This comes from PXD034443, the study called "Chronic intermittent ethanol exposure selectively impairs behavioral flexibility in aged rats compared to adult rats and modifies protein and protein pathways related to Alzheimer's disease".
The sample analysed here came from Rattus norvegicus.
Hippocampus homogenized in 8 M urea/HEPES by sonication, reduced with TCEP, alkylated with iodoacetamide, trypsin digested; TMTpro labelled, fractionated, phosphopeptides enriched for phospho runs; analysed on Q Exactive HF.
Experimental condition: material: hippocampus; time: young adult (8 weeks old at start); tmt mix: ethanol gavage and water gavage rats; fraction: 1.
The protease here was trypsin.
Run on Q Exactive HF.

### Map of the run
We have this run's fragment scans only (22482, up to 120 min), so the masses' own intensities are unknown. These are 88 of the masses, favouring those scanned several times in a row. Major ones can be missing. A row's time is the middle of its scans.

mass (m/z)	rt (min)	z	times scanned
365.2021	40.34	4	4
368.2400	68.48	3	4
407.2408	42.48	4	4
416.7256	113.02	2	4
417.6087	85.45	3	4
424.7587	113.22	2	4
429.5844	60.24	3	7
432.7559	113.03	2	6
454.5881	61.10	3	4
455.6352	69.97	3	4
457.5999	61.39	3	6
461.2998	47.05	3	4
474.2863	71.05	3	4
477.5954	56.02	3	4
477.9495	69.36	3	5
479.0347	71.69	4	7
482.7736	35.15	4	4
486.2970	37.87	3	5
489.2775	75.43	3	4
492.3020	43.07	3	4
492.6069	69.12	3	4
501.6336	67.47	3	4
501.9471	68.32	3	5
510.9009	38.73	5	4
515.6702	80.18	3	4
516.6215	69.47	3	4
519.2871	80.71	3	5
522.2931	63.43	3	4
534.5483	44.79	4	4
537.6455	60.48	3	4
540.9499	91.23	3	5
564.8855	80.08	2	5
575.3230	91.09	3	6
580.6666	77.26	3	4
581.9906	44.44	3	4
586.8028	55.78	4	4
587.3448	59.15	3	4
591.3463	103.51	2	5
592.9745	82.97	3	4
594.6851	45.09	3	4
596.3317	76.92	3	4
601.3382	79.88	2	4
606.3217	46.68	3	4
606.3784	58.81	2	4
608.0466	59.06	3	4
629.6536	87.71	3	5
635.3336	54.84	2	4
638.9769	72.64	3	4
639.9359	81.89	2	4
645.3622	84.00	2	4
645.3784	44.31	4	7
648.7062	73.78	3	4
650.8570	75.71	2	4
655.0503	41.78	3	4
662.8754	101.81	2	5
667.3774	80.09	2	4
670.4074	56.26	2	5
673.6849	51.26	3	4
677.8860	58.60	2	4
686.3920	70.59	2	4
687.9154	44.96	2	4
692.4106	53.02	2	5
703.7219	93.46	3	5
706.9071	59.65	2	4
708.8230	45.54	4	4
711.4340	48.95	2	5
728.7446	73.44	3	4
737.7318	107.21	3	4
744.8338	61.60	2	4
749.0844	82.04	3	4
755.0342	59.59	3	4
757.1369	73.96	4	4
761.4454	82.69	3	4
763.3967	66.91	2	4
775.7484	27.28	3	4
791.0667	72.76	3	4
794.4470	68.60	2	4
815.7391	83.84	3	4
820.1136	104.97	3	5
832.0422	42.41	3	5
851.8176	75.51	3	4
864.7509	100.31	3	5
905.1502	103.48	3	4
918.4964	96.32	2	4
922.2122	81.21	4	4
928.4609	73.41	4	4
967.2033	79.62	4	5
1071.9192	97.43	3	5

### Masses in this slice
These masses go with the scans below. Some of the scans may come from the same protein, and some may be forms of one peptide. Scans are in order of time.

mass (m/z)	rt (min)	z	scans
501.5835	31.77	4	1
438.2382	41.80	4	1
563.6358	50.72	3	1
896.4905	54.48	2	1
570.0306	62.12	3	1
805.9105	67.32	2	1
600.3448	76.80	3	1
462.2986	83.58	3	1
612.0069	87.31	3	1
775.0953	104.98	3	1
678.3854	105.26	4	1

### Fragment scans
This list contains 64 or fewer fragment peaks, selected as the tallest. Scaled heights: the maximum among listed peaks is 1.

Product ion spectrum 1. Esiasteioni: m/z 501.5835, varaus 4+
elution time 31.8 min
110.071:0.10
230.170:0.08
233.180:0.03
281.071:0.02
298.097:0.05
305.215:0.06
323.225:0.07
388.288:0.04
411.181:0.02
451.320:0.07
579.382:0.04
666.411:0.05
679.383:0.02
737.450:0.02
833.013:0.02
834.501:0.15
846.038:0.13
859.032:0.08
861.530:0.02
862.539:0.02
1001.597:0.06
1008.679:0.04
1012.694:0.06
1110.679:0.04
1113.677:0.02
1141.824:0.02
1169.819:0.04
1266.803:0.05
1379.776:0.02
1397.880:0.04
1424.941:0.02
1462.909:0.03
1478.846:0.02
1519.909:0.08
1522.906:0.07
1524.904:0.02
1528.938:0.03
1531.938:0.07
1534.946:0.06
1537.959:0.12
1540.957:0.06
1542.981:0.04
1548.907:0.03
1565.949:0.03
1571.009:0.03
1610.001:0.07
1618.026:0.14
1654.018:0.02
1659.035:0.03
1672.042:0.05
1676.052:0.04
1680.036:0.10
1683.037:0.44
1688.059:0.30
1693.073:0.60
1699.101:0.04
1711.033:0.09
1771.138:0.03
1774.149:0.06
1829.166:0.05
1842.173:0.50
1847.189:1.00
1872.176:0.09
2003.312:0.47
Possible identities:
1. (tmtpro)-K(tmtpro)K(tmtpro)PASQK(tmtpro) | 90%
Source protein: Transcription initiation factor IIE subunit beta (Gtf2e2, D3ZCP9)
Labelled peaks:
451.320 → y(1)
579.382 → y(2)
666.411 → y(3)
737.450 → y(4)
834.501 → y(5)
1266.803 → y(6)
1169.819 → b(2)
1424.941 → b(5)
1141.824 → a(2)
2003.312 → prec
305.215 → cleaved tag

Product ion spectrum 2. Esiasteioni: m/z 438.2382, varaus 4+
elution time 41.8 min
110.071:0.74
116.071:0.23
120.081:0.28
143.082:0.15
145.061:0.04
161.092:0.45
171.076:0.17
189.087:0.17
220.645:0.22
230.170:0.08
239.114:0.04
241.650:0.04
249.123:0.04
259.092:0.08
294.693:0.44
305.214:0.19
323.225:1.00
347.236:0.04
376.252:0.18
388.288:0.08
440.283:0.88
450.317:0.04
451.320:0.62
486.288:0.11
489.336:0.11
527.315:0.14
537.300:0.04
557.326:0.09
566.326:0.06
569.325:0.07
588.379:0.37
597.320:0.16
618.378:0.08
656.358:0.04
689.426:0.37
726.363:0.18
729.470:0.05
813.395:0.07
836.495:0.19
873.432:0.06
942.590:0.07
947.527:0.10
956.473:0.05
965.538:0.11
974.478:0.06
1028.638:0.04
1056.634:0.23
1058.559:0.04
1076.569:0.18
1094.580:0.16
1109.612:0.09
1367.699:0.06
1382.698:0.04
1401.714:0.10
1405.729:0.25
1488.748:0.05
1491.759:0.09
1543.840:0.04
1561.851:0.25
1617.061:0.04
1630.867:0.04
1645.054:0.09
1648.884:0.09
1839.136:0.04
Possible identities:
1. (tmtpro)-TSYEEFTHK(tmtpro) | 99%
Source protein: Pre-mRNA-processing-splicing factor 8 (Prpf8, G3V6H2)
Labelled peaks:
451.320 → y(1)
588.379 → y(2)
294.693 → y(2) 2+
689.426 → y(3)
836.495 → y(4)
965.538 → y(5)
1094.580 → y(6)
656.358 → b(3)
947.527 → y(5)-H2O
1076.569 → y(6)-H2O
110.071 → imm(H)
120.081 → imm(F)
305.214 → cleaved tag

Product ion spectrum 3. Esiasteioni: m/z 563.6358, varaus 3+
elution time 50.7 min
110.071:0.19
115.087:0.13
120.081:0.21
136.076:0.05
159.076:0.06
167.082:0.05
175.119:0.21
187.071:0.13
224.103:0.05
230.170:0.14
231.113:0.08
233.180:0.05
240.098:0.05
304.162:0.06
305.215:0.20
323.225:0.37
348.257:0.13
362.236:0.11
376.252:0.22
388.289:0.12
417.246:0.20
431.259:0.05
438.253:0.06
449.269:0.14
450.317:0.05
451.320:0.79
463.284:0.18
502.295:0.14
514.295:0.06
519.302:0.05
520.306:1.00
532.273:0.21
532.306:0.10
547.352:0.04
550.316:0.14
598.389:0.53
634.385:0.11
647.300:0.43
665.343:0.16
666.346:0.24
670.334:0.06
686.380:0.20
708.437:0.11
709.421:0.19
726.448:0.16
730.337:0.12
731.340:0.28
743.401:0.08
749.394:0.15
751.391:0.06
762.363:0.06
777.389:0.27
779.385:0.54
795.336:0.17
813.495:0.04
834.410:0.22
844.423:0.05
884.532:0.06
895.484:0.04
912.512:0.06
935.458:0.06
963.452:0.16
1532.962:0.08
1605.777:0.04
Possible identities:
1. (tmtpro)-ASGPC(cam)GEQFK(tmtpro) | 99%
Source protein: Mitochondrial intermembrane space import and assembly protein 40 (Chchd4, Q5BJN5)
Labelled peaks:
451.320 → y(1)
598.389 → y(2)
726.448 → y(3)
912.512 → y(5)
376.252 → b(1)
463.284 → b(2)
520.306 → b(3)
777.389 → b(5)
834.410 → b(6)
963.452 → b(7)
708.437 → y(3)-H2O
709.421 → y(3)-NH3
895.484 → y(5)-NH3
502.295 → b(3)-H2O
348.257 → a(1)
749.394 → a(5)
935.458 → a(7)
159.076 → int(GE-CO)
187.071 → int(GE)
120.081 → imm(F)
305.215 → cleaved tag

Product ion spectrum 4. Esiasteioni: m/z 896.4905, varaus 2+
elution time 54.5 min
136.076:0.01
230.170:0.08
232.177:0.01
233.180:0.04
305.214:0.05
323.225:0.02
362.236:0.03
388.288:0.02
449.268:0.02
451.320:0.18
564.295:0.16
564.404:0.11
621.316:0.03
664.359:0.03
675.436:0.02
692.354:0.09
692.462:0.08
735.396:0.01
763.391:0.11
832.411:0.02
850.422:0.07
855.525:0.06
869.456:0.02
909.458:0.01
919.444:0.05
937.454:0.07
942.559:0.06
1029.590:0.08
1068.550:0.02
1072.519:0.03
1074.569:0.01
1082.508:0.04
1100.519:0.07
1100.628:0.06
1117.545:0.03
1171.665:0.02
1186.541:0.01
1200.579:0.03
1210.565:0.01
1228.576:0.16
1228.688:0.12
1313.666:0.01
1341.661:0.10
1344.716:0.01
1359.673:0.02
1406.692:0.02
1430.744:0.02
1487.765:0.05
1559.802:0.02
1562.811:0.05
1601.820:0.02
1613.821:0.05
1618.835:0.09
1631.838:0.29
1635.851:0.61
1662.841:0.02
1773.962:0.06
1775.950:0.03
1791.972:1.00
Possible identities:
1. (tmtpro)-GSDGAASSYQLK(tmtpro) | 99%
Source protein: Dynactin subunit 1 (Dctn1, P28023)
Labelled peaks:
451.320 → y(1)
564.404 → y(2)
692.462 → y(3)
855.525 → y(4)
942.559 → y(5)
1029.590 → y(6)
1100.628 → y(7)
1171.665 → y(8)
1228.688 → y(9)
1430.744 → y(11)
362.236 → b(1)
449.268 → b(2)
564.295 → b(3)
621.316 → b(4)
692.354 → b(5)
763.391 → b(6)
850.422 → b(7)
937.454 → b(8)
1100.519 → b(9)
1228.576 → b(10)
1341.661 → b(11)
675.436 → y(3)-NH3
832.411 → b(7)-H2O
919.444 → b(8)-H2O
1082.508 → b(9)-H2O
1210.565 → b(10)-H2O
664.359 → a(5)
735.396 → a(6)
909.458 → a(8)
1072.519 → a(9)
1200.579 → a(10)
1313.666 → a(11)
1791.972 → prec
136.076 → imm(Y)
305.214 → cleaved tag

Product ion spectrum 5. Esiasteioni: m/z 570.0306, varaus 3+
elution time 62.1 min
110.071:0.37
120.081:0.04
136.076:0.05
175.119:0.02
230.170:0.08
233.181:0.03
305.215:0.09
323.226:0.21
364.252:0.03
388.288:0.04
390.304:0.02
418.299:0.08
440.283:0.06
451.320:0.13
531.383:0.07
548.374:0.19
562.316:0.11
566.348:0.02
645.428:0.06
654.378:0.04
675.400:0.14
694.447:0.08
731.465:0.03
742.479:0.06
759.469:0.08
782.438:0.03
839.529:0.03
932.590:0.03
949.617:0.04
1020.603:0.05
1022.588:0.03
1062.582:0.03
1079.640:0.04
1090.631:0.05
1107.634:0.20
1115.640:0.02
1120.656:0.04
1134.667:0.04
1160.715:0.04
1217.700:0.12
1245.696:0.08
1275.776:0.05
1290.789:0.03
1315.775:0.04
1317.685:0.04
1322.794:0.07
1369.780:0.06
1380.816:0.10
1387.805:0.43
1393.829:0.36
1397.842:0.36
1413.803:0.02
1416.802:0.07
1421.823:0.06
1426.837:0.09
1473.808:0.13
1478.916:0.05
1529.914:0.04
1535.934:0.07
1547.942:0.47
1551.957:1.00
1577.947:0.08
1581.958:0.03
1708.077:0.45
Possible identities:
1. (tmtpro)-LIYVRPNPK(tmtpro) | 90%
Source protein: Integrator complex subunit 6 (Ints6, A0A8I6AP01)
Labelled peaks:
451.320 → y(1)
548.374 → y(2)
759.469 → y(4)
1290.789 → y(8)
418.299 → b(1)
531.383 → b(2)
694.447 → b(3)
949.617 → b(5)
1160.715 → b(7)
932.590 → b(5)-NH3
390.304 → a(1)
1708.077 → prec
136.076 → imm(Y)
305.215 → cleaved tag

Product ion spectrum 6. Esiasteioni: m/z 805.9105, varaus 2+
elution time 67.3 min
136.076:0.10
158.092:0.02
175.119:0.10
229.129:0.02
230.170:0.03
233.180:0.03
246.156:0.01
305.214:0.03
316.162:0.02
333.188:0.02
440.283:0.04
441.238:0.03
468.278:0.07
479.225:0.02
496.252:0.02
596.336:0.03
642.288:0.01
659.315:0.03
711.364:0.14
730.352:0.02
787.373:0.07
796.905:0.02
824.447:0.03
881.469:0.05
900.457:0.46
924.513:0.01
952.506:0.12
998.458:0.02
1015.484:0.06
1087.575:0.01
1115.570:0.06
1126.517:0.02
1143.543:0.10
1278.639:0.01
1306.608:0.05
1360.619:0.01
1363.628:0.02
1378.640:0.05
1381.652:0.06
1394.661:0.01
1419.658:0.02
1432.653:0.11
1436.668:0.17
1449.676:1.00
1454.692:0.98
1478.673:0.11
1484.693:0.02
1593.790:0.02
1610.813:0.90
Possible identities:
1. (tmtpro)-YQDLGAYYSAR | 99%
Source protein: NADH dehydrogenase [ubiquinone] 1 beta subcomplex subunit 10 (Ndufb10, A6HCX0)
Labelled peaks:
175.119 → y(1)
246.156 → y(2)
333.188 → y(3)
496.252 → y(4)
659.315 → y(5)
730.352 → y(6)
787.373 → y(7)
900.457 → y(8)
1015.484 → y(9)
1143.543 → y(10)
468.278 → b(1)
596.336 → b(2)
711.364 → b(3)
824.447 → b(4)
881.469 → b(5)
952.506 → b(6)
1115.570 → b(7)
1278.639 → b(8)
158.092 → y(1)-NH3
229.129 → y(2)-NH3
316.162 → y(3)-NH3
479.225 → y(4)-NH3
642.288 → y(5)-NH3
998.458 → y(9)-NH3
1126.517 → y(10)-NH3
440.283 → a(1)
924.513 → a(6)
1087.575 → a(7)
796.905 → prec-H2O 2+
1610.813 → prec
136.076 → imm(Y)
305.214 → cleaved tag

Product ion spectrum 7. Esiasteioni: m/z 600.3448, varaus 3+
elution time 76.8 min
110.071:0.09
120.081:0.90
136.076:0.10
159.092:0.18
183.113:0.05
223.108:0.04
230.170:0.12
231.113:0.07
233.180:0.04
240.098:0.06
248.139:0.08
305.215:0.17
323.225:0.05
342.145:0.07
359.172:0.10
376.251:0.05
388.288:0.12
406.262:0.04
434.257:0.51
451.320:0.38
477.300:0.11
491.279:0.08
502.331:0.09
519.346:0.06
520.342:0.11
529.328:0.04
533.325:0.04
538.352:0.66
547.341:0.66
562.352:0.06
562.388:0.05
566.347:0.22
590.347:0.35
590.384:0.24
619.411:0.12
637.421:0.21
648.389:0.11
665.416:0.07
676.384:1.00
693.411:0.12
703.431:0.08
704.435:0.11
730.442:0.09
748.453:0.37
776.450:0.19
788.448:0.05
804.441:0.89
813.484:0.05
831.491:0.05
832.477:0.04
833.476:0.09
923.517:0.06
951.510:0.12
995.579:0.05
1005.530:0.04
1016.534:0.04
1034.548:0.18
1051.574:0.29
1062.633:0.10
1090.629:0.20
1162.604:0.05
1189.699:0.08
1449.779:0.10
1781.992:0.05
Possible identities:
1. (tmtpro)-ELEQFT(-h2o)QVSK(tmtpro) | 90%
Source protein: NADH dehydrogenase [ubiquinone] 1 beta subcomplex subunit 10 (Ndufb10, A6HCX0)
Labelled peaks:
451.320 → y(1)
538.352 → y(2)
637.421 → y(3)
995.579 → y(6)
434.257 → b(1)
547.341 → b(2)
676.384 → b(3)
804.441 → b(4)
951.510 → b(5)
1034.548 → b(6)
1162.604 → b(7)
520.342 → y(2)-H2O
619.411 → y(3)-H2O
748.453 → y(4)-NH3
831.491 → y(5)-NH3
529.328 → b(2)-H2O
1016.534 → b(6)-H2O
406.262 → a(1)
519.346 → a(2)
648.389 → a(3)
776.450 → a(4)
923.517 → a(5)
231.113 → int(FT(-h2o))
359.172 → int(QFT(-h2o))
120.081 → imm(F)
305.215 → cleaved tag

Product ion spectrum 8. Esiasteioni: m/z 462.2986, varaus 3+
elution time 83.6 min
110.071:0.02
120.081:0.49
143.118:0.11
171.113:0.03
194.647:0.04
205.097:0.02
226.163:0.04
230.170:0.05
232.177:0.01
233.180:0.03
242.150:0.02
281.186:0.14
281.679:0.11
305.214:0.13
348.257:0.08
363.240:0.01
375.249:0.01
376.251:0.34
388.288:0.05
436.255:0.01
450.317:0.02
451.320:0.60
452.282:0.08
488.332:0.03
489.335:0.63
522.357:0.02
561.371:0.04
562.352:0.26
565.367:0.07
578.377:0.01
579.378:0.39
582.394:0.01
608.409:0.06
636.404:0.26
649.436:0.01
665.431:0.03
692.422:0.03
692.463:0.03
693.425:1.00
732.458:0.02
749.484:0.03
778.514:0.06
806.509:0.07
Possible identities:
1. (tmtpro)-ALFGLQK(tmtpro) | 99%
Source protein: EGF-like repeat and discoidin I-like domain-containing protein 3 (Edil3, A6I4M7)
Labelled peaks:
451.320 → y(1)
226.163 → y(1) 2+
579.378 → y(2)
692.463 → y(3)
749.484 → y(4)
375.249 → y(4) 2+
376.251 → b(1)
489.335 → b(2)
636.404 → b(3)
693.425 → b(4)
806.509 → b(5)
561.371 → y(2)-H2O
562.352 → y(2)-NH3
281.679 → y(2)-NH3 2+
732.458 → y(4)-NH3
348.257 → a(1)
608.409 → a(3)
665.431 → a(4)
778.514 → a(5)
143.118 → int(GL-CO)
171.113 → int(GL)
205.097 → int(FG)
242.150 → int(LQ)
120.081 → imm(F)
305.214 → cleaved tag

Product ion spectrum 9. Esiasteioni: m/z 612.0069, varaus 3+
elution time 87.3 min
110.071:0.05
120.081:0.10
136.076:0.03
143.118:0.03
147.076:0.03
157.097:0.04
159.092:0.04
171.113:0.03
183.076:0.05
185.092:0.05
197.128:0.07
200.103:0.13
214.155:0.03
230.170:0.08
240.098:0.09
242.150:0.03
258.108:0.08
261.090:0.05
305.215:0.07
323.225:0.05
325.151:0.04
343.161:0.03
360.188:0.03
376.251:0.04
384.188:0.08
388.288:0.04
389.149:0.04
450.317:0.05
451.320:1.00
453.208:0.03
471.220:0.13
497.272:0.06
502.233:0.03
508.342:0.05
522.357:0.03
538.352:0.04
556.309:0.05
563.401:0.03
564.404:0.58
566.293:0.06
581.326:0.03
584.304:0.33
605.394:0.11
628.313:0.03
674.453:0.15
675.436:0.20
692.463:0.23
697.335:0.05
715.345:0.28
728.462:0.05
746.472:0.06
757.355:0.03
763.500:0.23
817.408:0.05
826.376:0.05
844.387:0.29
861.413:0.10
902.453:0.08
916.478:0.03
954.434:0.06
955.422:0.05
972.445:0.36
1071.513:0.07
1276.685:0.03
Possible identities:
1. SPSAQLMEQVAQLK(tmtpro) | 99%
Source protein: Dynactin subunit 1 (Dctn1, P28023)
Labelled peaks:
451.320 → y(1)
564.404 → y(2)
692.463 → y(3)
763.500 → y(4)
185.092 → b(2)
343.161 → b(4)
471.220 → b(5)
584.304 → b(6)
715.345 → b(7)
844.387 → b(8)
972.445 → b(9)
1071.513 → b(10)
674.453 → y(3)-H2O
675.436 → y(3)-NH3
746.472 → y(4)-NH3
325.151 → b(4)-H2O
453.208 → b(5)-H2O
566.293 → b(6)-H2O
697.335 → b(7)-H2O
826.376 → b(8)-H2O
954.434 → b(9)-H2O
955.422 → b(9)-NH3
157.097 → a(2)
556.309 → a(6)
143.118 → int(VA-CO)
171.113 → int(VA)
200.103 → int(AQ)
214.155 → int(QL-CO)
240.098 → int(EQ-H2O)
242.150 → int(QL)
258.108 → int(EQ)
261.090 → int(ME)
384.188 → int(PSAQ)
389.149 → int(MEQ)
497.272 → int(PSAQL)
502.233 → int(QLME)
628.313 → int(PSAQLM)
305.215 → cleaved tag

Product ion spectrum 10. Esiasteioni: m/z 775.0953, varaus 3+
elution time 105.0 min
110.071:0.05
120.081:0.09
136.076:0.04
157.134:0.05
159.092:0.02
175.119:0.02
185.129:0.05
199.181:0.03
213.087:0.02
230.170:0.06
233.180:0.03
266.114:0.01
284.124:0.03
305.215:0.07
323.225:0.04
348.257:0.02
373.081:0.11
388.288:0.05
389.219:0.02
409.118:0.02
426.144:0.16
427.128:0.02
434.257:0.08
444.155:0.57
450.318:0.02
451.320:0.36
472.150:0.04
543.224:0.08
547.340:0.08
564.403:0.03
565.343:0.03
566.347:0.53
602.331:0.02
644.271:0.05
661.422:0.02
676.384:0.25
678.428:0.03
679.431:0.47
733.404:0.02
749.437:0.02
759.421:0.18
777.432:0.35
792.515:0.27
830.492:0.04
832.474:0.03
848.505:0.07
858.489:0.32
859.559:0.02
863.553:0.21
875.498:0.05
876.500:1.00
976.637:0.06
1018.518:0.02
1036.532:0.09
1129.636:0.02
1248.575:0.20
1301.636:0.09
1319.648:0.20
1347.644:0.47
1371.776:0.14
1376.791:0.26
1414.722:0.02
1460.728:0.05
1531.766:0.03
Possible identities:
1. (tmtpro)-ELETVC(cam)N(-nh3)DVLALLDK(tmtpro) | 75%
Source protein: 14-3-3 protein eta (Ywhah, P68511), if the peptide is right
Labelled peaks:
451.320 → y(1)
566.347 → y(2)
679.431 → y(3)
792.515 → y(4)
863.553 → y(5)
976.637 → y(6)
434.257 → b(1)
547.340 → b(2)
676.384 → b(3)
777.432 → b(4)
876.500 → b(5)
1036.532 → b(6)
1248.575 → b(8)
1347.644 → b(9)
1460.728 → b(10)
1531.766 → b(11)
661.422 → y(3)-H2O
759.421 → b(4)-H2O
858.489 → b(5)-H2O
1018.518 → b(6)-H2O
749.437 → a(4)
848.505 → a(5)
1319.648 → a(9)
157.134 → int(LA-CO)
185.129 → int(LA)
373.081 → int(C(cam)N(-nh3)D)
472.150 → int(VC(cam)N(-nh3)D)
305.215 → cleaved tag

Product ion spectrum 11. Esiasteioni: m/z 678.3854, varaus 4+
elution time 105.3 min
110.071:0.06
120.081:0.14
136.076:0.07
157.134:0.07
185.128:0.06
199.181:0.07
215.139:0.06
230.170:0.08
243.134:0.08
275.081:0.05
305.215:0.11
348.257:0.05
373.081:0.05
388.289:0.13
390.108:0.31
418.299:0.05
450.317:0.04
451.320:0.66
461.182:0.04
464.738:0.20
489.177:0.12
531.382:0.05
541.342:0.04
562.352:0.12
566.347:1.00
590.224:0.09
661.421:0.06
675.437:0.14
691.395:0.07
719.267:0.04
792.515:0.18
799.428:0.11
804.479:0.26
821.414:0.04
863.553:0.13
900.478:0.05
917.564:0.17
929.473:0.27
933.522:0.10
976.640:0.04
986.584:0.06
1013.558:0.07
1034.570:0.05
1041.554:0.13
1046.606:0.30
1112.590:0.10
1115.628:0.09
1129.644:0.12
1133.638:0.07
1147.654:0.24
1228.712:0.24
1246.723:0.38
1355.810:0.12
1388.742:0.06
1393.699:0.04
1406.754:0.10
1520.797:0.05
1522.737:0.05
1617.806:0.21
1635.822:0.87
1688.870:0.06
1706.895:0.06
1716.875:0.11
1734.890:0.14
Possible identities:
1. IEK(tmtpro)ELETVC(cam)NDVLALLDK(tmtpro) | 99%
Source protein: 14-3-3 protein eta (Ywhah, P68511)
Labelled peaks:
451.320 → y(1)
566.347 → y(2)
792.515 → y(4)
863.553 → y(5)
976.640 → y(6)
243.134 → b(2)
675.437 → b(3)
804.479 → b(4)
917.564 → b(5)
1046.606 → b(6)
1147.654 → b(7)
1246.723 → b(8)
1406.754 → b(9)
1520.797 → b(10)
1635.822 → b(11)
1734.890 → b(12)
661.421 → y(3)-H2O
1129.644 → b(7)-H2O
1228.712 → b(8)-H2O
1388.742 → b(9)-H2O
1617.806 → b(11)-H2O
1716.875 → b(12)-H2O
215.139 → a(2)
1706.895 → a(12)
157.134 → int(LA-CO)
185.128 → int(LA)
275.081 → int(C(cam)N)
390.108 → int(C(cam)ND)
489.177 → int(VC(cam)ND)
562.352 → int(EK(tmtpro))
691.395 → int(EK(tmtpro)E)
305.215 → cleaved tag

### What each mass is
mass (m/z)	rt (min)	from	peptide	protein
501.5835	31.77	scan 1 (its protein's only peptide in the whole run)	(tmtpro)-K(tmtpro)K(tmtpro)PASQK(tmtpro)	Gtf2e2 (rests on one peptide)
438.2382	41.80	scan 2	(tmtpro)-TSYEEFTHK(tmtpro)	Prpf8
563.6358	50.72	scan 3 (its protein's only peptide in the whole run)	(tmtpro)-ASGPC(cam)GEQFK(tmtpro)	Chchd4 (rests on one peptide)
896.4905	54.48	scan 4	(tmtpro)-GSDGAASSYQLK(tmtpro)	Dctn1
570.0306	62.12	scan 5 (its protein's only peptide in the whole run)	(tmtpro)-LIYVRPNPK(tmtpro)	Ints6 (rests on one peptide)
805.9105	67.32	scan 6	(tmtpro)-YQDLGAYYSAR	Ndufb10
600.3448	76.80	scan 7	(tmtpro)-ELEQFT(-h2o)QVSK(tmtpro)	Ndufb10
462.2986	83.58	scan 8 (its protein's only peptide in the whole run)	(tmtpro)-ALFGLQK(tmtpro)	Edil3 (rests on one peptide)
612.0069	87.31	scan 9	SPSAQLMEQVAQLK(tmtpro)	Dctn1
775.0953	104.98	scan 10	(tmtpro)-ELETVC(cam)N(-nh3)DVLALLDK(tmtpro) (uncertain)	Ywhah, if the peptide is right
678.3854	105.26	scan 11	IEK(tmtpro)ELETVC(cam)NDVLALLDK(tmtpro)	Ywhah

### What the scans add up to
- Scans 4 and 9: 2 peptides of Dynactin subunit 1 (Dctn1, P28023). These scans cover residues 349-360 and 1182-1195 of its 1280 residues.
- Scans 6 and 7: 2 peptides of NADH dehydrogenase [ubiquinone] 1 beta subcomplex subunit 10 (Ndufb10, A6HCX0). These scans cover residues 128-137 and 143-153 of its 176 residues.